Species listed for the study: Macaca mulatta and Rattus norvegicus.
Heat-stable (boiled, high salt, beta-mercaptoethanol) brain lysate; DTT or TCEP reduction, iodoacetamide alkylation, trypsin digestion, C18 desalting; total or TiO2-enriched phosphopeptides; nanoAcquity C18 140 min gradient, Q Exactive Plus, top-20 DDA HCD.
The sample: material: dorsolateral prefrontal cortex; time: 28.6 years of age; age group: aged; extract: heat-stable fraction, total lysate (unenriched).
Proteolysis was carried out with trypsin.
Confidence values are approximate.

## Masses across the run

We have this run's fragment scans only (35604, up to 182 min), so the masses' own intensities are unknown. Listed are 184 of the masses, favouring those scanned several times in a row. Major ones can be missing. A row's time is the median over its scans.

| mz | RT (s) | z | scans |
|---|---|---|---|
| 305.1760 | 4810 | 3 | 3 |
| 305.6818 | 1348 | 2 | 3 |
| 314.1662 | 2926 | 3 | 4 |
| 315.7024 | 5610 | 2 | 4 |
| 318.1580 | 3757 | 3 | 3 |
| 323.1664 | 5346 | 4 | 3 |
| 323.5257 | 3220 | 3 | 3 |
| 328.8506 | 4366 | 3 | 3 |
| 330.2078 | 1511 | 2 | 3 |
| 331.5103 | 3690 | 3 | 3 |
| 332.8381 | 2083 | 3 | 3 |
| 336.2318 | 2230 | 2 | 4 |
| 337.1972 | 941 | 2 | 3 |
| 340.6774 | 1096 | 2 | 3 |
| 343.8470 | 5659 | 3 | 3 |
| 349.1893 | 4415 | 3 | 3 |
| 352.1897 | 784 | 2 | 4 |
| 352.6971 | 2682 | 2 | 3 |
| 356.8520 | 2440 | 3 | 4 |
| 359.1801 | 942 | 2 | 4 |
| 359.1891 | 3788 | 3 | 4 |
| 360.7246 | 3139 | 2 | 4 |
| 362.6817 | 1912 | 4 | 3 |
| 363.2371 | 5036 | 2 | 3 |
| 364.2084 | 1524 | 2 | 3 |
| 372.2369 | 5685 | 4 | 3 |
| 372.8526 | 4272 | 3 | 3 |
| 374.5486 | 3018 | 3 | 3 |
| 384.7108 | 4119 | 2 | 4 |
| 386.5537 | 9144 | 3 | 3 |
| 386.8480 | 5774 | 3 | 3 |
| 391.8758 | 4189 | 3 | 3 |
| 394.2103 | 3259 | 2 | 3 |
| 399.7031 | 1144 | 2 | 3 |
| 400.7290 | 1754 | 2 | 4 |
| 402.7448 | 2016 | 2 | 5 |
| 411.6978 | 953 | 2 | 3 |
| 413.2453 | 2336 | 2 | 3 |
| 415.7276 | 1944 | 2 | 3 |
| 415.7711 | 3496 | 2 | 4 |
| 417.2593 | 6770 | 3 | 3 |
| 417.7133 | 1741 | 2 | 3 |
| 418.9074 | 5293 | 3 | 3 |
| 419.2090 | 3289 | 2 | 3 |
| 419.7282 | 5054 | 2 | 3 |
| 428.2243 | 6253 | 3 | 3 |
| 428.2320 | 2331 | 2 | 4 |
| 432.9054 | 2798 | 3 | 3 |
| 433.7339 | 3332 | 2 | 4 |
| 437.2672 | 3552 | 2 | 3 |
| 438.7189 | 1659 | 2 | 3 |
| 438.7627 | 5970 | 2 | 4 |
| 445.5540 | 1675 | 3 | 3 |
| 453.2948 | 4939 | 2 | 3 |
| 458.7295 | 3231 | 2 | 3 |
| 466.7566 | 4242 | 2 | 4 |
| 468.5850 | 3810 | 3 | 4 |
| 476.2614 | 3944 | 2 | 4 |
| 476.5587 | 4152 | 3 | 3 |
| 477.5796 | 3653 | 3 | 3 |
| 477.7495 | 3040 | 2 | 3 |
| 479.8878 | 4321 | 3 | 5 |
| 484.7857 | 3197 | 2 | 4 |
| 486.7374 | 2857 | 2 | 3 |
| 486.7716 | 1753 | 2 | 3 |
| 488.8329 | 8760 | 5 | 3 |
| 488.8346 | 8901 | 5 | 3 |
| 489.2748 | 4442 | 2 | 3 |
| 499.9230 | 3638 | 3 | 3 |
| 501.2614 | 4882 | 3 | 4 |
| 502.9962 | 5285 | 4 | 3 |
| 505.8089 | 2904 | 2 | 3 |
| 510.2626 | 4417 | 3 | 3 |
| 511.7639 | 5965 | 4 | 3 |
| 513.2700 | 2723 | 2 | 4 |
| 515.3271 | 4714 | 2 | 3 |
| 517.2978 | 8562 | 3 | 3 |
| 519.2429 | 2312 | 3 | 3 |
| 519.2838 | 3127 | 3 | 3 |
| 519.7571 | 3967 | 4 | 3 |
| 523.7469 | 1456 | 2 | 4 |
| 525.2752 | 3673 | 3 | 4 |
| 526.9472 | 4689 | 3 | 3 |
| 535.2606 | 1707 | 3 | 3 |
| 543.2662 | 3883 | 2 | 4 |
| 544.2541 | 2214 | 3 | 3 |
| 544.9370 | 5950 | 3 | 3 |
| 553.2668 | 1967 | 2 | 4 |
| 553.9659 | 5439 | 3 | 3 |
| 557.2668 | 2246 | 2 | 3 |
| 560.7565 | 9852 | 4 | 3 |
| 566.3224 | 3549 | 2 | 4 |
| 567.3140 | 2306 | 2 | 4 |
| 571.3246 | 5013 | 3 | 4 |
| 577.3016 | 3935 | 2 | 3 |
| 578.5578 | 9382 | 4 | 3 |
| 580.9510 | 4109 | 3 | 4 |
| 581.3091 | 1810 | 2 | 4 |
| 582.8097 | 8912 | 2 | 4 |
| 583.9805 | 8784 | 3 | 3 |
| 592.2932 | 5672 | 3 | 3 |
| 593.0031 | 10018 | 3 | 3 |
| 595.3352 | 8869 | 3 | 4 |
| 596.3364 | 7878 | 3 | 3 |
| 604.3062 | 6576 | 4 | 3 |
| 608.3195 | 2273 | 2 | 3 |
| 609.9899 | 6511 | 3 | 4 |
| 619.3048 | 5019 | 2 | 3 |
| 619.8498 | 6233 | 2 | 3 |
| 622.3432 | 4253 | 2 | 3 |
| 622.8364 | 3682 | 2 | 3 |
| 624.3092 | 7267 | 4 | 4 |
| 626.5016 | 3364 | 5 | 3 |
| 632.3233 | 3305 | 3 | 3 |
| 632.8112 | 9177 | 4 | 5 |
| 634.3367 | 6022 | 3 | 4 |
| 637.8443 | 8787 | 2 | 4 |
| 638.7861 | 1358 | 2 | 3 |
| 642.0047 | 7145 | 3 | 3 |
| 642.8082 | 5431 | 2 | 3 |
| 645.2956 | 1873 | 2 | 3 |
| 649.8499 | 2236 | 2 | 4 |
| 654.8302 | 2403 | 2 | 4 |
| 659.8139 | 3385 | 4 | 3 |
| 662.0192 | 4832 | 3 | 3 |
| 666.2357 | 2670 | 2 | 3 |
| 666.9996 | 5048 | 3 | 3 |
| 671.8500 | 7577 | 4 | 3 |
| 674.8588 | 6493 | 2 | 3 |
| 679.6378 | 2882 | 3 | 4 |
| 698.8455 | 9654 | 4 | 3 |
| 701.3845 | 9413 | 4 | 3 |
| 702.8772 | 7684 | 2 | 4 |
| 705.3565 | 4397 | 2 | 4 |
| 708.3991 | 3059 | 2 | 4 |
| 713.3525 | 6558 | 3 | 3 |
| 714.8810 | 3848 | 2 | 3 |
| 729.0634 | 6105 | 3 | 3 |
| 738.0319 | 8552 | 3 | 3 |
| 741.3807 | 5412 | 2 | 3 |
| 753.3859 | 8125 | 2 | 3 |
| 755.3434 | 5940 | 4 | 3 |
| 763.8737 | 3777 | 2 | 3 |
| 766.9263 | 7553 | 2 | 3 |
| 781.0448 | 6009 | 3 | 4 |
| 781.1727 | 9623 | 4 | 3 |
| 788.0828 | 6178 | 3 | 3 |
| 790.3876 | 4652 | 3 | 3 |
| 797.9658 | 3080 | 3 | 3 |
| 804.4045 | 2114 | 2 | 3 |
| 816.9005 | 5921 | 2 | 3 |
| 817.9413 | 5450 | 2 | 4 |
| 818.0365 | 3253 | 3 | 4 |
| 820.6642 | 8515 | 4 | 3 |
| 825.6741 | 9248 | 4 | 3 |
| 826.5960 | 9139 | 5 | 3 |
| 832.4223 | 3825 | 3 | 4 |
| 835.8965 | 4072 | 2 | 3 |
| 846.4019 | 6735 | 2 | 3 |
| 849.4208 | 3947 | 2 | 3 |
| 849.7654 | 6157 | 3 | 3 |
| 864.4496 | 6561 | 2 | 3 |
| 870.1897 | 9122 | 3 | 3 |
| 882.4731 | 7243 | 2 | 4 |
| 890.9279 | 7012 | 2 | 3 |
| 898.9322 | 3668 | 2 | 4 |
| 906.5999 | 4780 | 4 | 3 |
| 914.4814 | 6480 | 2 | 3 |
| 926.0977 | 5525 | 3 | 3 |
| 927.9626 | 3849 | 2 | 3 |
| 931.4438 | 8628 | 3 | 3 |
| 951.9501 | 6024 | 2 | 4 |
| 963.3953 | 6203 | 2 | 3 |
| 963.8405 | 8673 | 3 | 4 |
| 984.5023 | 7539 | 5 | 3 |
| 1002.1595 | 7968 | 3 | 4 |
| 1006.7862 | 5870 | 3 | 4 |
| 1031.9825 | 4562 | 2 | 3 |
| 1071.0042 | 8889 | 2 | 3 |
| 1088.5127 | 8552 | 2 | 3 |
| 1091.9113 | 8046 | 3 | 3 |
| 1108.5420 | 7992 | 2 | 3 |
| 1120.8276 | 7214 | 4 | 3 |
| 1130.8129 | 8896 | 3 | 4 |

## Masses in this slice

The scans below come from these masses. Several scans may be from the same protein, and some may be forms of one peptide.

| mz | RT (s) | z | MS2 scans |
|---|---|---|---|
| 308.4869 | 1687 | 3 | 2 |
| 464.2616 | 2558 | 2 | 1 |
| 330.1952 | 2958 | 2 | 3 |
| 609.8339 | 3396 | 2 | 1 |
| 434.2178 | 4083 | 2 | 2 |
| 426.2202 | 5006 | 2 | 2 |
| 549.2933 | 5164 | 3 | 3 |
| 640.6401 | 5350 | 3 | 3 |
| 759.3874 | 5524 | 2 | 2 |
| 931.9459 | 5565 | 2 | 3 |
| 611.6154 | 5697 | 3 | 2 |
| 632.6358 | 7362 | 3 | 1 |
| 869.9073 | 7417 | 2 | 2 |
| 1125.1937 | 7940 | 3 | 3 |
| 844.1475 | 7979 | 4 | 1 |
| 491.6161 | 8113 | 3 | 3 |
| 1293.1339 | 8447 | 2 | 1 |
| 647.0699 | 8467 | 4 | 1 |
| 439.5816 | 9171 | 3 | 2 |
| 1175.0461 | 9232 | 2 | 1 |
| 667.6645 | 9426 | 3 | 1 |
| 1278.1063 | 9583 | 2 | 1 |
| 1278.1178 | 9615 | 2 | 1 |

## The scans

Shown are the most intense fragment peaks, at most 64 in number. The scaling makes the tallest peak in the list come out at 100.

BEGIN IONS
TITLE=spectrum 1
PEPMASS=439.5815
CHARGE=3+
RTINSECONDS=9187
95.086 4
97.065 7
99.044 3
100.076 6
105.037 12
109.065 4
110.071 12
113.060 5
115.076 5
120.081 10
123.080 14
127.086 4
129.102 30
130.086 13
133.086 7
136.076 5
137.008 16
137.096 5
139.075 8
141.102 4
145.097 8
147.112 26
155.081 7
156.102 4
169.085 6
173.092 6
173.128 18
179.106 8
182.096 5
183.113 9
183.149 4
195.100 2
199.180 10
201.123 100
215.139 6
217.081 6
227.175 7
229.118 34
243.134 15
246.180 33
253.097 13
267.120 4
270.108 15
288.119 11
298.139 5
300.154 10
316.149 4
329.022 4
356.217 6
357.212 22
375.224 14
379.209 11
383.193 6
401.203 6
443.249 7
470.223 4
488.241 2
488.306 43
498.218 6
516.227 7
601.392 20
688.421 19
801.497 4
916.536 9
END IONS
Identified fragments: 201.12 -> a2 | 488.31 -> y4 | 229.12 -> b2 | 246.18 -> y2 | 129.10 -> y1-18 | 147.11 -> y1 | 357.21 -> y3-18 | 601.39 -> y5 | 688.42 -> y6 | 243.13 -> int. IE | 270.11 -> int. ATD-18 | 375.22 -> y3 | 130.09 -> y1-17 | 288.12 -> int. ATD | 300.15 -> b3 | 199.18 -> int. LI-28 | 916.54 -> y8 | 145.10 -> int. AT-28 | 516.23 -> b5 | 227.18 -> int. LI | 155.08 -> int. AT-18 | 443.25 -> int. SLIE | 173.09 -> int. AT | 215.14 -> int. IE-28 | 217.08 -> int. TD | 498.22 -> b5-18 | 401.20 -> b4 | 383.19 -> b4-18 | 356.22 -> int. LIE | 298.14 -> int. DLS-18 | 801.50 -> y7 | 316.15 -> int. DLS
Proposed peptide: DLATDLSLIEVK
ID confidence: confident
Close rivals: none
From: Microtubule-associated protein (MAP2, F6Y384)

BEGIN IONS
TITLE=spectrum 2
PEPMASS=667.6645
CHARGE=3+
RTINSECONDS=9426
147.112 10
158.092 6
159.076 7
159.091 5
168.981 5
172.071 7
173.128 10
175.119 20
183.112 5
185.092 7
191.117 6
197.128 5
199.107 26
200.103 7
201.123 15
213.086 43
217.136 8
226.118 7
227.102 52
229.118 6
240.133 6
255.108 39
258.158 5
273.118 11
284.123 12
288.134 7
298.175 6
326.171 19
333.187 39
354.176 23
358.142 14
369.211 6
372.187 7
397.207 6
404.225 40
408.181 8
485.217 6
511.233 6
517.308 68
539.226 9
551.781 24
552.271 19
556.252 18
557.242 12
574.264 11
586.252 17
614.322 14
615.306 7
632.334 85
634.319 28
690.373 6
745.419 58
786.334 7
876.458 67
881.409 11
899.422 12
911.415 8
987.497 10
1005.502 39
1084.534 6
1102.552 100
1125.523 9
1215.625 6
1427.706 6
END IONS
Identified fragments: 1102.55 -> y10 | 632.33 -> y6 | 517.31 -> y5 | 876.46 -> y8 | 745.42 -> y7 | 227.10 -> int. PE | 213.09 -> int. PD | 404.23 -> y4 | 1005.50 -> y9 | 255.11 -> b3-18 | 333.19 -> y3 | 199.11 -> int. PE-28 | 551.78 -> y10(2+) | 354.18 -> b4-18 | 175.12 -> y1 | 326.17 -> int. PDL | 556.25 -> b6-18 | 586.25 -> int. PEMLD | 201.12 -> int. TV | 358.14 -> int. PEM | 614.32 -> y6-18 | 284.12 -> int. APD | 899.42 -> b9 | 557.24 -> b6-17 | 273.12 -> b3 | 574.26 -> b6 | 881.41 -> b9-18 | 173.13 -> int. TV-28 | 987.50 -> y9-18 | 1125.52 -> b11 | 185.09 -> int. PD-28 | 615.31 -> y6-17 | 159.08 -> int. GT | 372.19 -> b4 | 172.07 -> b2 | 229.12 -> int. DL | 1084.53 -> y10-18 | 1427.71 -> y13 | 397.21 -> int. APDL | 158.09 -> y1-17 | 485.22 -> b5-18 | 183.11 -> int. TV-18 | 258.16 -> y2-18
Proposed peptide: NGTVMAPDLPEMLDLAGTR
ID confidence: confident
Close rivals: none
From: Microtubule-associated protein (MAP2, F6Y384)

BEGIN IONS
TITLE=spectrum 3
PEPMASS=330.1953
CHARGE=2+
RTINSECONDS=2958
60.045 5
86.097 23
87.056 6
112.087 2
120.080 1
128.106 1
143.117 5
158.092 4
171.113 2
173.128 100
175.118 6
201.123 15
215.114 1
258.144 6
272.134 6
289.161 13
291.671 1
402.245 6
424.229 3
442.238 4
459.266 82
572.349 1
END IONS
Identified fragments: 173.13 -> a2 | 459.27 -> y5 | 86.10 -> Imm-L/I | 201.12 -> b2 | 289.16 -> y3 | 272.13 -> y3-17 | 402.25 -> y4 | 258.14 -> b3 | 175.12 -> y1 | 143.12 -> int. LG-28 | 60.05 -> a1 | 442.24 -> y5-17 | 158.09 -> y1-17 | 112.09 -> Imm-R-17 | 171.11 -> int. LG | 215.11 -> y2-17 | 572.35 -> y6
Proposed peptide: SLGLGGR
ID confidence: confident
Close rivals: none
From: Microtubule-associated protein (MAP2, F6Y384)

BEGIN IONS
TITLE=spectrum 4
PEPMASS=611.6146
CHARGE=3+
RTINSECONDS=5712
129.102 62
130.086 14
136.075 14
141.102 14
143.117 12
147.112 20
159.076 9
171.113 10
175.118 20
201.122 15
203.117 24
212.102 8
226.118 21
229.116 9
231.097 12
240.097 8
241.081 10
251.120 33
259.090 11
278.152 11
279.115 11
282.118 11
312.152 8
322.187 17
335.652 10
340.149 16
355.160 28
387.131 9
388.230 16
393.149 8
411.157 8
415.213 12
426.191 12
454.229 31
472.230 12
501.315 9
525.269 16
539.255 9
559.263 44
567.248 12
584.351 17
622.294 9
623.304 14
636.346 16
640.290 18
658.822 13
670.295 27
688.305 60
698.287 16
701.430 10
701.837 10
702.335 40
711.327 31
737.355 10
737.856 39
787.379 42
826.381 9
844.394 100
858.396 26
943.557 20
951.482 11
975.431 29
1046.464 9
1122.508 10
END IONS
Identified fragments: 844.39 -> y8 | 129.10 -> y1-18 | 688.31 -> y6 | 559.26 -> y5 | 787.38 -> y7 | 251.12 -> int. FM-28 | 454.23 -> int. PQEV | 711.33 -> b7 | 975.43 -> y9 | 355.16 -> int. PQE | 670.30 -> y6-18 | 858.40 -> b8 | 226.12 -> int. PQ | 147.11 -> y1 | 640.29 -> b6 | 525.27 -> b5 | 201.12 -> int. EV-28 | 130.09 -> y1-17 | 141.10 -> a2 | 472.23 -> y4 | 426.19 -> b4 | 415.21 -> y3 | 282.12 -> int. SGH | 278.15 -> y2 | 279.12 -> int. FM | 335.65 -> y6-18(2+) | 1122.51 -> y10 | 826.38 -> y8-18 | 1046.46 -> b10 | 229.12 -> int. EV
Proposed peptide: APQEVDAFMGVESGHMK
ID confidence: confident
Close rivals: none
From: Microtubule-associated protein (MAP2, F6Y384)

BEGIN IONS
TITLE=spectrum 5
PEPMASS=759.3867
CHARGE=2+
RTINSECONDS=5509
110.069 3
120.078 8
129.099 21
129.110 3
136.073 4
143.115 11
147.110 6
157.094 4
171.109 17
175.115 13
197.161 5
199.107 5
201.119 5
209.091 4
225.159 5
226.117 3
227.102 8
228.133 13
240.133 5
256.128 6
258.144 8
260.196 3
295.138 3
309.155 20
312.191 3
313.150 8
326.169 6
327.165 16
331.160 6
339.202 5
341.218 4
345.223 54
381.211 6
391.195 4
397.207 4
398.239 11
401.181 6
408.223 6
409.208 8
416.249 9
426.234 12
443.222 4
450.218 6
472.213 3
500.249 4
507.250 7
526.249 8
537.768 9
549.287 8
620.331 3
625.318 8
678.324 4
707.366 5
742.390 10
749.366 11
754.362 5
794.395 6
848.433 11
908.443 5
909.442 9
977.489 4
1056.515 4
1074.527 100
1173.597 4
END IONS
Identified fragments: 1074.53 -> y10 | 327.17 -> b4-18 | 426.23 -> b5-18 | 848.43 -> y8 | 749.37 -> y7 | 537.77 -> y10(2+) | 549.29 -> y5 | 258.14 -> b3 | 526.25 -> int. PEVAE | 625.32 -> int. PEVAEV | 326.17 -> int. VPE | 450.22 -> y4 | 240.13 -> b3-18 | 1056.52 -> y10-18 | 678.32 -> y6 | 397.21 -> int. PEVA | 1173.60 -> y11
Proposed peptide: GLSSVPEVAEVESSK
ID confidence: confident
Close rivals: none
From: Microtubule-associated protein (MAP2, F6Y384)
Probably co-isolated: GVSGDRDENSFSLNSSLSSSAR [z=3] - 507.25 -> y5 | 620.33 -> y6 | 707.37 -> y7 | 794.40 -> y8 | 908.44 -> y9

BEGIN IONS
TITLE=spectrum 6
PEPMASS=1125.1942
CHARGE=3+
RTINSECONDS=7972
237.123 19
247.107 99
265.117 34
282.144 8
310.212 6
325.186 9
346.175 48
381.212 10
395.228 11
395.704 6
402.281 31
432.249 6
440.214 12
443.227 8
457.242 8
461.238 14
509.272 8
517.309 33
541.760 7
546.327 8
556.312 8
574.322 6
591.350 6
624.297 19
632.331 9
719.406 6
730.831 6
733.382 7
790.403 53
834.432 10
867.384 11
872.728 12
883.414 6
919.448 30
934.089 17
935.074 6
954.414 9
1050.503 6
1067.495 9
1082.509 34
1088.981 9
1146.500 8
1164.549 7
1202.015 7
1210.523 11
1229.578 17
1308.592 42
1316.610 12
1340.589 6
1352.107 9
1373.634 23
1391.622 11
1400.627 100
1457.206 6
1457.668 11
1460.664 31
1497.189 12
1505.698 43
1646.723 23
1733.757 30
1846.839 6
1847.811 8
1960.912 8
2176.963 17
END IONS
Identified fragments: 1400.63 -> y26(2+) | 247.11 -> b2-18 | 790.40 -> y7 | 346.18 -> b3-18 | 1505.70 -> y28(2+) | 1308.59 -> y24(2+) | 1082.51 -> y9 | 265.12 -> b2 | 517.31 -> y4 | 402.28 -> y3 | 1460.66 -> y13 | 919.45 -> y8 | 1733.76 -> y16 | 1373.63 -> y12 | 1646.72 -> y15 | 624.30 -> int. PSPVQD | 237.12 -> a2 | 1229.58 -> y10 | 2176.96 -> y20 | 461.24 -> b4 | 440.21 -> int. PVQD | 1497.19 -> y28-17(2+) | 1316.61 -> y11 | 395.23 -> int. PLPS | 1391.62 -> y26-18(2+) | 867.38 -> y16(2+) | 1210.52 -> y22(2+) | 381.21 -> int. PSPV | 1088.98 -> y20(2+) | 1352.11 -> y25(2+) | 632.33 -> y5 | 325.19 -> int. PVQ | 282.14 -> int. PSP | 556.31 -> b5-18 | 1146.50 -> y21(2+) | 509.27 -> int. PSPVQ | 443.23 -> b4-18 | 546.33 -> a5 | 1202.02 -> y22-17(2+) | 541.76 -> y9(2+) | 733.38 -> y6 | 730.83 -> y13(2+) | 574.32 -> b5 | 310.21 -> int. VPL | 1846.84 -> y17 | 591.35 -> int. PLPSPV | 395.70 -> y7(2+)
Proposed peptide: YTVPLPSPVQDSENLSGESGSFYEGTDDKVR
ID confidence: confident
Close rivals: none
From: Microtubule-associated protein (MAP2, F6Y384)

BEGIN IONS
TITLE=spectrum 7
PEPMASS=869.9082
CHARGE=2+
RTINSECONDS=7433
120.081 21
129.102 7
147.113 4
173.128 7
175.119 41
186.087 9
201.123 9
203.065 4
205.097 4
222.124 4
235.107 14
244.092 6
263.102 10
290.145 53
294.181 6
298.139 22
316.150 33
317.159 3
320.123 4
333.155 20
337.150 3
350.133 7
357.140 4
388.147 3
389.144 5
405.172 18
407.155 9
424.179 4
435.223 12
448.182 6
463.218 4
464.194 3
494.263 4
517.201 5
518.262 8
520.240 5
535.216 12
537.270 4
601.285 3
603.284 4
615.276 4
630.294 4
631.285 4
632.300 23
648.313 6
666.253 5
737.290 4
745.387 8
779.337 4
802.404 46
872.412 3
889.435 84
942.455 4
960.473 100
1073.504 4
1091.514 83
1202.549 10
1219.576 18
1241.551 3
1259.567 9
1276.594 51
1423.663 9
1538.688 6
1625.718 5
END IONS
Identified fragments: 960.47 -> y9 | 889.44 -> y8 | 1091.51 -> y10 | 290.15 -> y2 | 1276.59 -> y12 | 802.40 -> y7 | 175.12 -> y1 | 316.15 -> b3 | 632.30 -> y5 | 298.14 -> b3-18 | 120.08 -> Imm-F | 333.16 -> int. FGQ | 405.17 -> y3 | 1219.58 -> y11 | 235.11 -> int. DF-28 | 435.22 -> a4 | 263.10 -> int. DF | 1202.55 -> y11-17 | 407.16 -> int. SDFG | 201.12 -> b2 | 186.09 -> int. GQ | 1259.57 -> y12-17 | 1423.66 -> y13 | 745.39 -> y6 | 350.13 -> int. SDF | 173.13 -> a2 | 1538.69 -> y14 | 448.18 -> int. DFGQ | 1625.72 -> y15 | 520.24 -> b5 | 942.46 -> y9-18 | 615.28 -> y5-17 | 779.34 -> b7 | 320.12 -> int. DFG | 203.07 -> int. SD | 205.10 -> int. FG | 1073.50 -> y10-18 | 463.22 -> b4 | 872.41 -> y8-17 | 388.15 -> y3-17 | 464.19 -> int. FGQM | 601.29 -> y11-18(2+)
Proposed peptide: ISDFGQMASGLNIDDR
ID confidence: confident
Close rivals: none
From: Microtubule-associated protein (MAP2, F6Y384)

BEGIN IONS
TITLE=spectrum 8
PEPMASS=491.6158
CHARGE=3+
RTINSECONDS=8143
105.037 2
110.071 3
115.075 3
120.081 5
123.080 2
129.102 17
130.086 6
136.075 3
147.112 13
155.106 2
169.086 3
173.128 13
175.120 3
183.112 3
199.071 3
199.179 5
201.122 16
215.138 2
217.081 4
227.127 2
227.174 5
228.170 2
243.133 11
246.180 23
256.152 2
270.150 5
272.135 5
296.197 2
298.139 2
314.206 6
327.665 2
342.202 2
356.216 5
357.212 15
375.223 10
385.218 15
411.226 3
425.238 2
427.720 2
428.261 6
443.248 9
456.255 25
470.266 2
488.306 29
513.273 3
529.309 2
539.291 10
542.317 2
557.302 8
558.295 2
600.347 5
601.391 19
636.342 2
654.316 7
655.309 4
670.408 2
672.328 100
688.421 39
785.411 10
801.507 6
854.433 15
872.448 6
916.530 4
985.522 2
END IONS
Against scan 1, this peptide measures about 156.10 Da heavier. The peaks in common include that scan's y1, y2, y3, y4, y5, y6, y7 and y8. Moved by the same mass: scan 1's b2 to 385.22 (b3 here), b3 to 456.26 (b4 here), b4 to 557.30 (b5 here), b5 to 672.33 (b6 here).
Identified fragments: 672.33 -> b6 | 688.42 -> y6 | 488.31 -> y4 | 456.26 -> b4 | 246.18 -> y2 | 601.39 -> y5 | 129.10 -> y1-18 | 201.12 -> int. LS | 357.21 -> y3-18 | 385.22 -> b3 | 854.43 -> b8-18 | 147.11 -> y1 | 173.13 -> int. LS-28 | 243.13 -> int. IE | 785.41 -> b7 | 539.29 -> b5-18 | 375.22 -> y3 | 443.25 -> int. SLIE | 557.30 -> b5 | 654.32 -> b6-18 | 872.45 -> b8 | 130.09 -> y1-17 | 428.26 -> a4 | 801.51 -> y7 | 314.21 -> int. LSL | 356.22 -> int. LIE | 270.15 -> b5-18(2+) | 272.14 -> b2 | 199.18 -> int. LI-28 | 227.17 -> int. LI | 217.08 -> int. TD | 916.53 -> y8 | 199.07 -> int. TD-18 | 183.11 -> int. LS-18 | 529.31 -> a5 | 228.17 -> y2-18 | 296.20 -> int. LSL-18 | 215.14 -> int. IE-28 | 342.20 -> int. IEV | 327.67 -> b6-18(2+) | 985.52 -> b9 | 427.72 -> b8-18(2+) | 670.41 -> y6-18
Proposed peptide: RDLATDLSLIEVK
ID confidence: confident
Close rivals: none
From: Microtubule-associated protein (MAP2, F6Y384)

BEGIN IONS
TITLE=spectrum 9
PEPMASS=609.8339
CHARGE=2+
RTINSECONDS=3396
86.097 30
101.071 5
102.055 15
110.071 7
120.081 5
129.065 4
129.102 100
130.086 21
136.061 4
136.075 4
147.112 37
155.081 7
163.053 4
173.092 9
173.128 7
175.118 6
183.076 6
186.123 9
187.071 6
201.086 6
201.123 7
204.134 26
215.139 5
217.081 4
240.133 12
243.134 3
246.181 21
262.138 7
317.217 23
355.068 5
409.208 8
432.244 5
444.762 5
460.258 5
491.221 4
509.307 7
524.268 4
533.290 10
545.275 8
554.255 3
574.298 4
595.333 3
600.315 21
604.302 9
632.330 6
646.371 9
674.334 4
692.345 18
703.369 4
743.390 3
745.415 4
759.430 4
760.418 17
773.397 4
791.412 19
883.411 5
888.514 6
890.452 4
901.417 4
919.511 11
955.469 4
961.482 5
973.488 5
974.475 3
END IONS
Identified fragments: 129.10 -> y1-18 | 147.11 -> y1 | 86.10 -> Imm-L/I | 130.09 -> y1-17 | 246.18 -> y2 | 791.41 -> y7 | 692.35 -> y6 | 102.06 -> a1 | 919.51 -> y8 | 509.31 -> b5-18 | 187.07 -> b2 | 973.49 -> b9 | 460.26 -> y8(2+) | 773.40 -> y7-18 | 955.47 -> b9-18 | 674.33 -> y6-18 | 743.39 -> b7
Proposed peptide: EGIKVSETEVK
ID confidence: confident
Close rivals: none
From: Microtubule-associated protein (MAP2, F6Y384)
Probably co-isolated: EAEKNLTDLGK [z=2] - 201.09 -> b2 | 204.13 -> y2 | 317.22 -> y3 | 432.24 -> y4 | 533.29 -> y5 | 646.37 -> y6 | 760.42 -> y7 | 888.51 -> y8

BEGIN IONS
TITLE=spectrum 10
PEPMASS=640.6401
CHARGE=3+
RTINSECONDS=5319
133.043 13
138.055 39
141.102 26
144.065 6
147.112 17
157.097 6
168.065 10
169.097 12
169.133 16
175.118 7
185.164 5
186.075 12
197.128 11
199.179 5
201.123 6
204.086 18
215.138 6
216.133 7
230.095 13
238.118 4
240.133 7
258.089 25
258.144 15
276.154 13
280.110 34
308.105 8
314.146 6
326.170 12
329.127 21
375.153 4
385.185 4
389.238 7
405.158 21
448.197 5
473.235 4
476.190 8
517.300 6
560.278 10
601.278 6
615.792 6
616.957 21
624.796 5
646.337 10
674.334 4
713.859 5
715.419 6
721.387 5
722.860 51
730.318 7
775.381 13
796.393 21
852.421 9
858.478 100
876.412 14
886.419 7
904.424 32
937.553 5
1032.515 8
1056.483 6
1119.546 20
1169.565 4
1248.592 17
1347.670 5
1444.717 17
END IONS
Identified fragments: 722.86 -> y12(2+) | 280.11 -> int. C(cam)F-28 | 904.42 -> y7 | 141.10 -> a2 | 258.09 -> int. PC(cam) | 405.16 -> int. PC(cam)F | 329.13 -> b3 | 616.96 -> y15(3+) | 796.39 -> y13(2+) | 1119.55 -> y9 | 147.11 -> y1 | 1444.72 -> y12 | 1248.59 -> y10 | 169.13 -> int. PV-28 | 258.14 -> y2-18 | 876.41 -> y14(2+) | 775.38 -> y6 | 230.10 -> int. PC(cam)-28 | 276.15 -> y2 | 133.04 -> Imm-C(cam) | 169.10 -> b2 | 326.17 -> int. PVE | 197.13 -> int. PV | 560.28 -> y9(2+) | 646.34 -> y5 | 476.19 -> b4 | 308.11 -> int. C(cam)F | 1032.52 -> y8 | 730.32 -> int. PC(cam)FPVE | 216.13 -> int. SK | 886.42 -> y7-18 | 389.24 -> y3 | 601.28 -> int. PC(cam)FPV | 517.30 -> y4 | 615.79 -> y10-18(2+) | 624.80 -> y10(2+) | 1347.67 -> y11 | 448.20 -> a4 | 713.86 -> y12-18(2+) | 674.33 -> y11(2+) | 473.24 -> int. FPVE
Proposed peptide: APC(cam)FPVESKEEEQIEK
ID confidence: confident
Close rivals: none
From: Microtubule-associated protein (MAP2, F6Y384)

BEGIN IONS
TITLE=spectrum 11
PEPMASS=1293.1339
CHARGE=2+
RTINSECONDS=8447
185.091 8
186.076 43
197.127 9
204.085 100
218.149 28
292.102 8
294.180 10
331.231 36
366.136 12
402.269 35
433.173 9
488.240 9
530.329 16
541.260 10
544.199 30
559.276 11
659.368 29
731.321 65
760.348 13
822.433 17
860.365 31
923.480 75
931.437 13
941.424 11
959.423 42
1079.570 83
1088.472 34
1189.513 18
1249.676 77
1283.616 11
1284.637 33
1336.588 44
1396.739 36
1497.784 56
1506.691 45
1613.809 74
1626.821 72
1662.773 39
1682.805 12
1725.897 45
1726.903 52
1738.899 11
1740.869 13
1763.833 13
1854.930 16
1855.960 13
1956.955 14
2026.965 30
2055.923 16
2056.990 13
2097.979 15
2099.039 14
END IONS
Identified fragments: 1079.57 -> y10 | 1249.68 -> y12 | 923.48 -> y8 | 1626.82 -> y15 | 731.32 -> b7 | 1497.78 -> y14 | 1726.90 -> y16 13C | 1506.69 -> b14 | 1725.90 -> y16 | 1336.59 -> b12 | 959.42 -> b9 | 1662.77 -> b16 | 331.23 -> y3 | 1396.74 -> y13 | 402.27 -> y4 | 1088.47 -> b10 | 1284.64 -> parent-17(2+) | 860.37 -> b8 | 2026.97 -> y19 | 659.37 -> y6 | 218.15 -> y2 | 1189.51 -> b11 | 822.43 -> y7 | 2055.92 -> b19 | 530.33 -> y5 | 1854.93 -> y17 | 1763.83 -> b17 | 931.44 -> a9 | 559.28 -> b5 | 941.42 -> b9-18 | 541.26 -> b5-18 | 488.24 -> b4
Proposed peptide: KTEEAGDEVETFGLGVTYEQALAK
ID confidence: confident
Close rivals: none
From: Microtubule-associated protein (MAP2, F6Y384)

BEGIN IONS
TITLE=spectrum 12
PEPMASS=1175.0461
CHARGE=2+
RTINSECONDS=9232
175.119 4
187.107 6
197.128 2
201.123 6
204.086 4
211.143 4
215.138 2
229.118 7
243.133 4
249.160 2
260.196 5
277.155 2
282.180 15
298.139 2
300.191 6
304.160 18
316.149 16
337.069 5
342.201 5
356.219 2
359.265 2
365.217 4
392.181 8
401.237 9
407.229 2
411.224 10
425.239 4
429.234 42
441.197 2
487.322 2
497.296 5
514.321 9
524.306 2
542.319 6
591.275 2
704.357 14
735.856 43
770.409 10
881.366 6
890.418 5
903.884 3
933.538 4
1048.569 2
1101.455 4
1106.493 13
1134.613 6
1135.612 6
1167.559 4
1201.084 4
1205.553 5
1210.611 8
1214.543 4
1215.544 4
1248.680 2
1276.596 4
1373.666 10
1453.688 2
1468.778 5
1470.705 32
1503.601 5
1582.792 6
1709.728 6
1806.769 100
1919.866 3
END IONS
Identified fragments: 735.86 -> y14(2+) | 1470.71 -> y14 | 304.16 -> y2 | 316.15 -> int. VSE | 282.18 -> b3-98 | 704.36 -> y6 | 1106.49 -> y10 | 411.22 -> b4-98 | 1373.67 -> y13 | 342.20 -> int. VEI | 890.42 -> y8 | 1205.55 -> y11 | 1276.60 -> y12 | 175.12 -> y1 | 365.22 -> int. PPAV | 298.14 -> int. VSE-18 | 1453.69 -> y14-17 | 591.28 -> y5 | 524.31 -> b5-98
Proposed peptide: LS(ph)VEIPC(cam)PPAVSEADLATDER
ID confidence: fairly confident
Close rivals: none
From: Microtubule-associated protein (MAP2, F6Y384)
Probably co-isolated: IYDMDKDGYISNGELFQVLK [z=2] - 260.20 -> y2 | 277.16 -> b2 | 359.27 -> y3 | 392.18 -> b3 | 487.32 -> y4 | 881.37 -> b7 | 933.54 -> y8 | 1101.46 -> b9 | 1134.61 -> y10 | 1214.54 -> b10

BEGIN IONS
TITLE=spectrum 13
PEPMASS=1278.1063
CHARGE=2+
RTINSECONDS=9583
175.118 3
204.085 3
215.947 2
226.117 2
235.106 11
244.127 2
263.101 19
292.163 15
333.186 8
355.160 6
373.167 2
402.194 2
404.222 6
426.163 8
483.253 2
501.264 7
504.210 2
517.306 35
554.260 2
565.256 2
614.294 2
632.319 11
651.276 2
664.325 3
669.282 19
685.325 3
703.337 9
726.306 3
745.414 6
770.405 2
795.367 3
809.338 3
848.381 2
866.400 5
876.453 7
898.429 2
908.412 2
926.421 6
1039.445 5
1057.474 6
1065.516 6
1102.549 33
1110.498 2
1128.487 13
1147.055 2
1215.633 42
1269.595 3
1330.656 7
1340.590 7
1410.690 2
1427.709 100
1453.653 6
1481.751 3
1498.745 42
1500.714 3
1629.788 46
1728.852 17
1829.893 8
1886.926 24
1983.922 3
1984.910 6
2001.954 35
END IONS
Compared with scan 2, this peptide measures about 554.23 Da heavier. The peaks in common include that scan's y1, y3, y4, y5, y7, y8, y10 and y13. Moved by the same mass: scan 2's b2 to 726.31 (b6 here), b4 to 926.42 (b8 here), b6 to 1128.49 (b10 here), b9 to 1453.65 (b13 here).
Identified fragments: 1427.71 -> y13 | 1629.79 -> y15 | 1215.63 -> y11 | 1498.75 -> y14 | 517.31 -> y5 | 2001.95 -> y19 | 1102.55 -> y10 | 1886.93 -> y18 | 669.28 -> b5 | 263.10 -> b2 | 1728.85 -> y16 | 292.16 -> int. YK | 1128.49 -> b10 | 235.11 -> a2 | 333.19 -> y3 | 1829.89 -> y17 | 426.16 -> b3 | 876.45 -> y8 | 1330.66 -> y12 | 404.22 -> y4 | 1453.65 -> b13 | 1984.91 -> y19-17 | 1065.52 -> y20(2+) | 745.41 -> y7 | 926.42 -> b8 | 1039.45 -> b9-18 | 809.34 -> b7-18 | 726.31 -> b6 | 1269.60 -> parent-17(2+) | 1983.92 -> y19-18 | 175.12 -> y1 | 373.17 -> int. N(deam)GTV | 402.19 -> int. KN(deam)GT | 908.41 -> b8-18 | 244.13 -> int. KN(deam) | 1410.69 -> y13-17 | 898.43 -> a8 | 1147.06 -> y21(2+) | 554.26 -> b4 | 651.28 -> b5-18
Proposed peptide: DFYKN(deam)GTVMAPDLPEMLDLAGTR
ID confidence: confident
Close rivals: none
From: Microtubule-associated protein (MAP2, F6Y384)

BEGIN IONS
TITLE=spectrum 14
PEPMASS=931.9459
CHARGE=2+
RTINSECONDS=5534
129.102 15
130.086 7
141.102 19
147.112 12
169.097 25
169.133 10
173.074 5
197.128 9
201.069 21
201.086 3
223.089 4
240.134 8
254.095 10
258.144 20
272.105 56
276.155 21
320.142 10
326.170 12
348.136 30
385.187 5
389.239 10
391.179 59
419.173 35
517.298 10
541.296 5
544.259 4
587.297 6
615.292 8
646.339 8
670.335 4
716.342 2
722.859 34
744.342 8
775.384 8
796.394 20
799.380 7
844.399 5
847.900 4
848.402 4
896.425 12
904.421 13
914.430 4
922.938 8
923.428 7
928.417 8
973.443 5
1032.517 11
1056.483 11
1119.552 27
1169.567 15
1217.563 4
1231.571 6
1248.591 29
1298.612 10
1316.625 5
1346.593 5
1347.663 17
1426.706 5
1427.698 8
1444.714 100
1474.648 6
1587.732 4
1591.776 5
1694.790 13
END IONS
Compared with scan 10, the neutral mass is about 57.02 Da lighter. Shared peaks include scan 10's y7, y8, y9, y10, y11, y12, y12(2+) and y13(2+). Shifted by that mass, divided by the ion's charge: scan 10's b3 to 272.11, b4 to 419.17, y14(2+) to 847.90.
Identified fragments: 1444.71 -> y12 | 391.18 -> a4 | 272.11 -> b3 | 419.17 -> b4 | 722.86 -> y12(2+) | 348.14 -> int. PCF | 1248.59 -> y10 | 1119.55 -> y9 | 169.10 -> b2 | 276.16 -> y2 | 201.07 -> int. PC | 258.14 -> y2-18 | 796.39 -> y13(2+) | 141.10 -> a2 | 1347.66 -> y11 | 129.10 -> y1-18 | 904.42 -> y7 | 1694.79 -> y14 | 896.43 -> y15(2+) | 326.17 -> int. PVE | 147.11 -> y1 | 1032.52 -> y8 | 517.30 -> y4 | 169.13 -> int. PV-28 | 389.24 -> y3 | 254.10 -> b3-18 | 197.13 -> int. PV | 775.38 -> y6 | 922.94 -> parent-18(2+) | 646.34 -> y5 | 615.29 -> b6 | 744.34 -> b7 | 1427.70 -> y12-17 | 130.09 -> y1-17 | 923.43 -> parent-17(2+) | 1231.57 -> y10-17 | 1474.65 -> b13 | 587.30 -> a6 | 173.07 -> int. PC-28 | 1426.71 -> y12-18 | 1346.59 -> b12 | 1591.78 -> y13 | 541.30 -> int. PVESK | 544.26 -> int. PCFPV | 848.40 -> y14(2+) 13C | 1587.73 -> b14 | 670.34 -> int. PVESKE | 847.90 -> y14(2+) | 716.34 -> a7
Proposed peptide: APCFPVESKEEEQIEK
ID confidence: confident
Close rivals: none
From: Microtubule-associated protein (MAP2, F6Y384)

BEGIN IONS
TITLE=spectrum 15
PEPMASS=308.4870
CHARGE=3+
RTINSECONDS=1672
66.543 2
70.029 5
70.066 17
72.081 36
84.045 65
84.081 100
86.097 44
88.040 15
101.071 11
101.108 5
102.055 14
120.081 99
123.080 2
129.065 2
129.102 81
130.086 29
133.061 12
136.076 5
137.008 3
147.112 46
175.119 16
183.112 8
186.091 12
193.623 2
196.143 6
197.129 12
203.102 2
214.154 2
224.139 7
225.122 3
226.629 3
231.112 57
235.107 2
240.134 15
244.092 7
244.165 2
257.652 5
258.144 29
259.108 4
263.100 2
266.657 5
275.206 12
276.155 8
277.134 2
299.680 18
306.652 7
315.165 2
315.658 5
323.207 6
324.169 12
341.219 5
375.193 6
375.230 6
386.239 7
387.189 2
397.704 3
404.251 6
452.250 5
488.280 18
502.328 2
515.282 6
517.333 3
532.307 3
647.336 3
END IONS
Identified fragments: 84.08 -> Imm-K-17 | 120.08 -> Imm-F | 129.10 -> y1-18 | 84.05 -> Imm-E-18 | 147.11 -> y1 | 258.14 -> y4-17(2+) | 130.09 -> y1-17 | 88.04 -> Imm-D | 102.06 -> a1 | 275.21 -> y2 | 324.17 -> y5(2+) | 101.07 -> Imm-Q | 386.24 -> y3-18 | 515.28 -> y4-17 | 404.25 -> y3 | 257.65 -> y4-18(2+) | 266.66 -> y4(2+) | 315.66 -> y5-17(2+) | 101.11 -> Imm-K | 259.11 -> b2-18 | 397.70 -> y6(2+) | 647.34 -> y5 | 532.31 -> y4 | 193.62 -> y3-18(2+) | 315.17 -> y5-18(2+)
Proposed peptide: EFDQEKK
ID confidence: confident
Close rivals: none
From: Microtubule-associated protein (MAP2, F6Y384)

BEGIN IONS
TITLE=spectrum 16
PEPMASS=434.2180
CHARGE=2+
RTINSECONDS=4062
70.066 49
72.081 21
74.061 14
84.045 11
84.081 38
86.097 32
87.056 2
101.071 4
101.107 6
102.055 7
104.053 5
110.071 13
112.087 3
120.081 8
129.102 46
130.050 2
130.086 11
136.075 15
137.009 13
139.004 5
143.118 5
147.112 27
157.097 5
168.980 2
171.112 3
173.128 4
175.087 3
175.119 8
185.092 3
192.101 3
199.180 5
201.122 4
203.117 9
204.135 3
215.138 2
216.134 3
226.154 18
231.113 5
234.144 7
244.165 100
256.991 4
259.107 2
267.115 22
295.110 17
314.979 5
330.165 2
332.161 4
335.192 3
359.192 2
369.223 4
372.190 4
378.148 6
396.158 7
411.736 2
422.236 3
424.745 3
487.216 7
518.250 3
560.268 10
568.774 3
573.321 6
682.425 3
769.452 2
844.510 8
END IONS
Identified fragments: 244.17 -> y2 | 70.07 -> Imm-P | 129.10 -> y1-18 | 84.08 -> Imm-K-17 | 86.10 -> Imm-L/I | 147.11 -> y1 | 267.12 -> a2 | 226.15 -> y2-18 | 295.11 -> b2 | 74.06 -> Imm-T | 130.09 -> y1-17 | 560.27 -> b5-64 | 120.08 -> Imm-F | 396.16 -> b3 | 101.11 -> Imm-K | 378.15 -> b3-18 | 573.32 -> y5 | 231.11 -> b2-64 | 104.05 -> Imm-M | 332.16 -> b3-64 | 359.19 -> y3 | 215.14 -> int. TI | 330.17 -> int. TID
Proposed peptide: M(ox)FTIDPK
ID confidence: confident
Close rivals: none
From: Microtubule-associated protein (MAP2, F6Y384)

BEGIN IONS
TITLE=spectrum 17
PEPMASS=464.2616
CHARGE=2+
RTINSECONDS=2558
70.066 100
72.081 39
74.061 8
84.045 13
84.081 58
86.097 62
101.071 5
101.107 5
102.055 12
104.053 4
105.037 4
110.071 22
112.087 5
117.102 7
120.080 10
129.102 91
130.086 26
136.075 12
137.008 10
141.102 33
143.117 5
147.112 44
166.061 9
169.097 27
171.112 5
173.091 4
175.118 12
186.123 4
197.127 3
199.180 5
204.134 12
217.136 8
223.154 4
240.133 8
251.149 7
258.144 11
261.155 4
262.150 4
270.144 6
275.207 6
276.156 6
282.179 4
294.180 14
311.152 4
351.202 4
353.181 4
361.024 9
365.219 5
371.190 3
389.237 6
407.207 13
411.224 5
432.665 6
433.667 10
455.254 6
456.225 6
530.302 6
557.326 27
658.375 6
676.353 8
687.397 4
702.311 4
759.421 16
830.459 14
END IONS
Identified fragments: 70.07 -> Imm-P | 129.10 -> y1-18 | 86.10 -> Imm-L/I | 84.08 -> Imm-K-17 | 147.11 -> y1 | 141.10 -> a2 | 169.10 -> b2 | 557.33 -> y5 | 130.09 -> y1-17 | 759.42 -> y7 | 830.46 -> y8 | 84.05 -> Imm-E-18 | 102.06 -> Imm-E | 258.14 -> y2-18 | 74.06 -> Imm-T | 658.38 -> y6 | 276.16 -> y2 | 389.24 -> y3 | 455.25 -> parent-18(2+) | 270.14 -> b3 | 411.22 -> int. PALE | 101.11 -> Imm-K | 282.18 -> int. PAL | 353.18 -> b4-18 | 173.09 -> int. AT | 371.19 -> b4
Proposed peptide: PATTPALEK
ID confidence: confident
Close rivals: none
From: Microtubule-associated protein (MAP2, F6Y384)

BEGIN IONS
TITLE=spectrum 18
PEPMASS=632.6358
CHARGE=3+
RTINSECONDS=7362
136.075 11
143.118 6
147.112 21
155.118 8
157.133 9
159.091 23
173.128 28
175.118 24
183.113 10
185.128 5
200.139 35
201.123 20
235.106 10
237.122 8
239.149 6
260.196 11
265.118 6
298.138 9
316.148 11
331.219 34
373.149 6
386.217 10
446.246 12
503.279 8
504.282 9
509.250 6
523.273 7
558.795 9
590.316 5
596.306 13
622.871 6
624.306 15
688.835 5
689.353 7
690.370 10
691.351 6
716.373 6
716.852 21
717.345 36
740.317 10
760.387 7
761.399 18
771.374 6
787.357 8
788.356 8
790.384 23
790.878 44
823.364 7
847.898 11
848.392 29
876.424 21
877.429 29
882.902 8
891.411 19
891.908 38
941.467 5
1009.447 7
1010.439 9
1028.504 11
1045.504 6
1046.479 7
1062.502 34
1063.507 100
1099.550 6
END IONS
Against scan 7, the neutral mass is about 157.08 Da heavier. Shared peaks include that scan's b2, b3 and y1.
Identified fragments: 790.88 -> y14(2+) | 891.91 -> y16(2+) | 717.35 -> y13(2+) | 331.22 -> y2 | 848.39 -> y15(2+) | 173.13 -> a2 | 175.12 -> y1 | 201.12 -> b2 | 624.31 -> y11(2+) | 446.25 -> y3 | 1028.50 -> y9-17 | 316.15 -> b3 | 183.11 -> b2-18 | 298.14 -> b3-18 | 558.80 -> y10(2+) | 882.90 -> y16-18(2+) | 523.27 -> y9(2+) | 1099.55 -> y10-17 | 771.37 -> y6-17 | 941.47 -> y8-17 | 688.84 -> y12(2+)
Proposed peptide: ISDFGQ(deam)MASGLNIDDRR
ID confidence: confident
Close rivals: none
From: Microtubule-associated protein (MAP2, F6Y384)

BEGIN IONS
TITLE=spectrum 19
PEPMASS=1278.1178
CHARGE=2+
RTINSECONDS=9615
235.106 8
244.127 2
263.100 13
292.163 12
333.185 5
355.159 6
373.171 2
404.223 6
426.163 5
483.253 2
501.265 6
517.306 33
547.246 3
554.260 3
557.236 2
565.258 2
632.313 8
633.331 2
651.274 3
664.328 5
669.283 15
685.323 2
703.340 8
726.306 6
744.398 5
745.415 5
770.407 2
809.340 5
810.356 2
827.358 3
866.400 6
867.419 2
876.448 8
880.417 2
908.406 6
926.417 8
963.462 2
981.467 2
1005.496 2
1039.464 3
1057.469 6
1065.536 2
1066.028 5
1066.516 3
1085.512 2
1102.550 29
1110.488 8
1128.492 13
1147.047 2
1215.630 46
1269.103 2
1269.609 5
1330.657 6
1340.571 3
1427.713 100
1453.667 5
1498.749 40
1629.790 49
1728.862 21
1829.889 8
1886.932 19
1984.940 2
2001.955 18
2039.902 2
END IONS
The same precursor as scan 13. Recurring here: scan 13's y14, y15, y16, y17, y18, y19, y20(2+) and y21(2+).
Identified fragments: 1427.71 -> y13 | 1629.79 -> y15 | 1215.63 -> y11 | 1498.75 -> y14 | 517.31 -> y5 | 1102.55 -> y10 | 1728.86 -> y16 | 1886.93 -> y18 | 2001.96 -> y19 | 669.28 -> b5 | 263.10 -> b2 | 1128.49 -> b10 | 292.16 -> int. YK | 926.42 -> b8 | 1110.49 -> b10-18 | 876.45 -> y8 | 1829.89 -> y17 | 235.11 -> a2 | 726.31 -> b6 | 908.41 -> b8-18 | 1057.47 -> b9 | 1330.66 -> y12 | 404.22 -> y4 | 809.34 -> b7-18 | 333.19 -> y3 | 426.16 -> b3 | 1269.61 -> parent-18(2+) 13C | 1453.67 -> b13 | 745.42 -> y7 | 827.36 -> b7 | 554.26 -> b4 | 1340.57 -> b12 | 651.27 -> b5-18 | 1065.54 -> y20(2+) | 373.17 -> int. N(deam)GTV | 1984.94 -> y19-17 | 1005.50 -> y9 | 1085.51 -> y10-17 | 1147.05 -> y21(2+) | 1269.10 -> parent-18(2+) | 244.13 -> int. KN(deam)
Proposed peptide: DFYKN(deam)GTVMAPDLPEMLDLAGTR
ID confidence: confident
Close rivals: none
From: Microtubule-associated protein (MAP2, F6Y384)

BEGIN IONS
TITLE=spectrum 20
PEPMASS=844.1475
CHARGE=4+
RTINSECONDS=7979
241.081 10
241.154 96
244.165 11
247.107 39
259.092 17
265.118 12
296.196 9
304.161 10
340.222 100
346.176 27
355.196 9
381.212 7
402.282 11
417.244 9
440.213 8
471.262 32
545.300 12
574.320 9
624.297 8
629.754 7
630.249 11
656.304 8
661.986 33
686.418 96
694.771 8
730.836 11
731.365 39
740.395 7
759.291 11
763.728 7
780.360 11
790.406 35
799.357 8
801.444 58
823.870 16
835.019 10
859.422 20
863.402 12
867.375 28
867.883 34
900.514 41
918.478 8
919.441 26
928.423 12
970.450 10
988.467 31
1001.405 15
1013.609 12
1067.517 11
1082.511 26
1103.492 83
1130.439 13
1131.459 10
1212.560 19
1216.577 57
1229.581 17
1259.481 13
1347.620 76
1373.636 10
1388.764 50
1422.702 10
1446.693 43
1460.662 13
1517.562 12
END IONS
Same neutral mass as scan 6, in a different charge state and at about the same time. Shared peaks include that scan's y7, y8, y9, y10, y12, y13, y13(2+) and y16(2+).
Identified fragments: 247.11 -> b2-18 | 790.41 -> y7 | 867.88 -> y16(2+) 13C | 867.38 -> y16(2+) | 346.18 -> b3-18 | 1082.51 -> y9 | 919.44 -> y8 | 1212.56 -> y10-17 | 1229.58 -> y10 | 823.87 -> y15(2+) | 1460.66 -> y13 | 265.12 -> b2 | 730.84 -> y13(2+) | 402.28 -> y3 | 1373.64 -> y12 | 574.32 -> b5 | 624.30 -> int. PSPVQD | 440.21 -> int. PVQD | 381.21 -> int. PSPV | 740.40 -> b7-18
Proposed peptide: YTVPLPSPVQDSENLSGESGSFYEGTDDKVR
ID confidence: fairly confident
Close rivals: none
From: Microtubule-associated protein (MAP2, F6Y384)

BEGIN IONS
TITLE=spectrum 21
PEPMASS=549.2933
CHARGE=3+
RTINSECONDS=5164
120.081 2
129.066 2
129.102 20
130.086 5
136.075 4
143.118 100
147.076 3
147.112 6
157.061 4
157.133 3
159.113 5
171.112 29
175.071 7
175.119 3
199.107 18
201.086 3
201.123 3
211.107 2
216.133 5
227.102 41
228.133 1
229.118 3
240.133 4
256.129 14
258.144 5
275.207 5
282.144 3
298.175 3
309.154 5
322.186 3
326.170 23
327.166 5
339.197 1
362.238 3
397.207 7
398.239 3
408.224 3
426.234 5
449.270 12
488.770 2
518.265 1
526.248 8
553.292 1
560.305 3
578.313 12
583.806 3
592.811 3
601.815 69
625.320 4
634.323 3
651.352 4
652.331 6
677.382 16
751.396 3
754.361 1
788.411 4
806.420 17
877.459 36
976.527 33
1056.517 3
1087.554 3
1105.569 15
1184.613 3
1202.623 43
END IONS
Compared with scan 5, the neutral mass is about 128.10 Da heavier. Shared peaks include scan 5's b3. Shifted by that mass: scan 5's y4 to 578.31 (y5 here), y5 to 677.38 (y6 here), y6 to 806.42 (y7 here), y7 to 877.46 (y8 here), y8 to 976.53 (y9 here).
Identified fragments: 143.12 -> a2 | 601.82 -> y11(2+) | 1202.62 -> y11 | 227.10 -> int. PE | 877.46 -> y8 | 976.53 -> y9 | 171.11 -> b2 | 326.17 -> int. VPE | 129.10 -> y1-18 | 199.11 -> int. PE-28 | 806.42 -> y7 | 677.38 -> y6 | 1105.57 -> y10 | 449.27 -> y4 | 578.31 -> y5 | 526.25 -> int. PEVAE | 175.07 -> int. SS | 397.21 -> int. PEVA | 147.11 -> y1 | 652.33 -> b7-18 | 426.23 -> b5-18 | 327.17 -> b4-18 | 130.09 -> y1-17 | 216.13 -> y4-18(2+) | 258.14 -> b3 | 275.21 -> y2 | 651.35 -> y12(2+) | 788.41 -> y7-18 | 157.06 -> int. SS-18 | 625.32 -> int. PEVAEV | 240.13 -> b3-18 | 751.40 -> b8-18 | 201.12 -> int. LS | 201.09 -> int. AE | 560.31 -> y5-18 | 592.81 -> y11-18(2+) | 362.24 -> y3 | 229.12 -> int. EV | 1184.61 -> y11-18 | 147.08 -> int. SS-28 | 1087.55 -> y10-18 | 488.77 -> y9(2+) | 211.11 -> int. EV-18 | 339.20 -> y6(2+) | 553.29 -> y10(2+)
Proposed peptide: GLSSVPEVAEVESSKK
ID confidence: confident
Close rivals: none
From: Microtubule-associated protein (MAP2, F6Y384)

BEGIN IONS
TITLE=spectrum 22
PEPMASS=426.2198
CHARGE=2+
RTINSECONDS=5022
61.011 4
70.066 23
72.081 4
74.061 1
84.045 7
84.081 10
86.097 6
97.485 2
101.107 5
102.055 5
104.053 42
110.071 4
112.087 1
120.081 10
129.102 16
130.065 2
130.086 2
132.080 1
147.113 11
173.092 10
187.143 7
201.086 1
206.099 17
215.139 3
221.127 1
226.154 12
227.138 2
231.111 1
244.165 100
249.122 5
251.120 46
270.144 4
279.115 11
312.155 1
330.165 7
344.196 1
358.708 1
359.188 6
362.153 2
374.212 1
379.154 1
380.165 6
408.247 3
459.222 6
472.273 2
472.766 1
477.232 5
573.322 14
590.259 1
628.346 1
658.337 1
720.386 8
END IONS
Relative to scan 16, this peptide measures about 16.00 Da lighter. The peaks in common include that scan's y1, y2, y3 and y5. Shifted by that mass: scan 16's b2 to 279.12, b3 to 380.17.
Identified fragments: 244.17 -> y2 | 251.12 -> a2 | 104.05 -> Imm-M | 70.07 -> Imm-P | 129.10 -> y1-18 | 573.32 -> y5 | 226.15 -> y2-18 | 147.11 -> y1 | 279.12 -> b2 | 120.08 -> Imm-F | 84.08 -> Imm-K-17 | 720.39 -> y6 | 330.17 -> int. TID | 187.14 -> int. TI-28 | 380.17 -> b3 | 359.19 -> y3 | 86.10 -> Imm-L/I | 477.23 -> int. FTID | 249.12 -> int. FT | 101.11 -> Imm-K | 215.14 -> int. TI | 362.15 -> b3-18 | 130.09 -> y1-17 | 472.27 -> y4 | 227.14 -> y2-17 | 74.06 -> Imm-T | 312.16 -> int. TID-18 | 590.26 -> b5-18 | 231.11 -> int. FT-18 | 221.13 -> int. FT-28
Proposed peptide: MFTIDPK
ID confidence: confident
Close rivals: none
From: Microtubule-associated protein (MAP2, F6Y384)

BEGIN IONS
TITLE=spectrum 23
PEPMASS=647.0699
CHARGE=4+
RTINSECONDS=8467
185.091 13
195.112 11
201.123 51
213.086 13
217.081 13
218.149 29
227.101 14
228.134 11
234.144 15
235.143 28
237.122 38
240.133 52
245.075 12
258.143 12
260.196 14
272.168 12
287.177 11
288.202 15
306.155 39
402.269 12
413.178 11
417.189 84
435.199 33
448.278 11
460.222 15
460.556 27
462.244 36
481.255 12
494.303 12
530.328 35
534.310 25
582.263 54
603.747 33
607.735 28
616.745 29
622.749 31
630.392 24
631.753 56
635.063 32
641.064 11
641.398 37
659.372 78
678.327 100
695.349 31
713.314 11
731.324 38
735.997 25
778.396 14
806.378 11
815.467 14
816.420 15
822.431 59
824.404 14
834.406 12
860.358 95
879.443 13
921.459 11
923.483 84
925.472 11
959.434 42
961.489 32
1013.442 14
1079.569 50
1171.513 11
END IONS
The same neutral mass as scan 11, at another charge and at about the same time. Shared peaks include scan 11's b9, y2, y4, y5, y6, y7, y8 and y10.
Identified fragments: 860.36 -> b8 | 923.48 -> y8 | 659.37 -> y6 | 822.43 -> y7 | 240.13 -> int. GVT-18 | 201.12 -> y2-17 | 1079.57 -> y10 | 959.43 -> b9 | 731.32 -> b7 | 462.24 -> y8(2+) | 530.33 -> y5 | 218.15 -> y2 | 402.27 -> y4 | 258.14 -> int. GVT | 228.13 -> int. GLG | 713.31 -> b7-18 | 1171.51 -> b11-18
Proposed peptide: KTEEAGDEVETFGLGVTYEQALAK
ID confidence: fairly confident
Close rivals: none
From: Microtubule-associated protein (MAP2, F6Y384)

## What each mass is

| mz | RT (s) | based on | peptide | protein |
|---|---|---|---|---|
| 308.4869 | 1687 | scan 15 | EFDQEKK | MAP2 |
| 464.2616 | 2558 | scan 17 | PATTPALEK | MAP2 |
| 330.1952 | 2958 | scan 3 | SLGLGGR | MAP2 |
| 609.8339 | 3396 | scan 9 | EGIKVSETEVK | MAP2 |
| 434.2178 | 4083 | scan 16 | M(ox)FTIDPK | MAP2 |
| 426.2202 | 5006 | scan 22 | MFTIDPK | MAP2 |
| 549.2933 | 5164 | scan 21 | GLSSVPEVAEVESSKK | MAP2 |
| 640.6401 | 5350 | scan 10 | APC(cam)FPVESKEEEQIEK | MAP2 |
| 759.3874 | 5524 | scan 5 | GLSSVPEVAEVESSK | MAP2 |
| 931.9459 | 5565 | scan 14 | APCFPVESKEEEQIEK | MAP2 |
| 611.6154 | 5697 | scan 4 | APQEVDAFMGVESGHMK | MAP2 |
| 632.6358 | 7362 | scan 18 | ISDFGQ(deam)MASGLNIDDRR | MAP2 |
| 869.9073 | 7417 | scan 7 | ISDFGQMASGLNIDDR | MAP2 |
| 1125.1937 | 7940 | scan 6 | YTVPLPSPVQDSENLSGESGSFYEGTDDKVR | MAP2 |
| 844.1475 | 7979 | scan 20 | YTVPLPSPVQDSENLSGESGSFYEGTDDKVR | MAP2 |
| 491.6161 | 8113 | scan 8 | RDLATDLSLIEVK | MAP2 |
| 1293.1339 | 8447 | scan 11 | KTEEAGDEVETFGLGVTYEQALAK | MAP2 |
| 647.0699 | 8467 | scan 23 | KTEEAGDEVETFGLGVTYEQALAK | MAP2 |
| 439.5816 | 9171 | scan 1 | DLATDLSLIEVK | MAP2 |
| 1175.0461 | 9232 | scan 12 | LS(ph)VEIPC(cam)PPAVSEADLATDER | MAP2 |
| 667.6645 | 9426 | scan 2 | NGTVMAPDLPEMLDLAGTR | MAP2 |
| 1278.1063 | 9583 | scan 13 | DFYKN(deam)GTVMAPDLPEMLDLAGTR | MAP2 |
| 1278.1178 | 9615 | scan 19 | DFYKN(deam)GTVMAPDLPEMLDLAGTR | MAP2 |

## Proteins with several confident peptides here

- Scans 1, 2, 3, 4, 5, 6, 7, 8, 9, 10, 11, 12, 13, 14, 15, 16, 17, 18, 19, 20, 21, 22 and 23: 18 peptides of Microtubule-associated protein (MAP2, F6Y384). These scans cover residues 659-665, 686-692, 747-771, 794-816, 875-918, 949-955, 979-1002, 1018-1033, 1050-1066, 1084-1111 and 1169-1189 of its 1827 residues.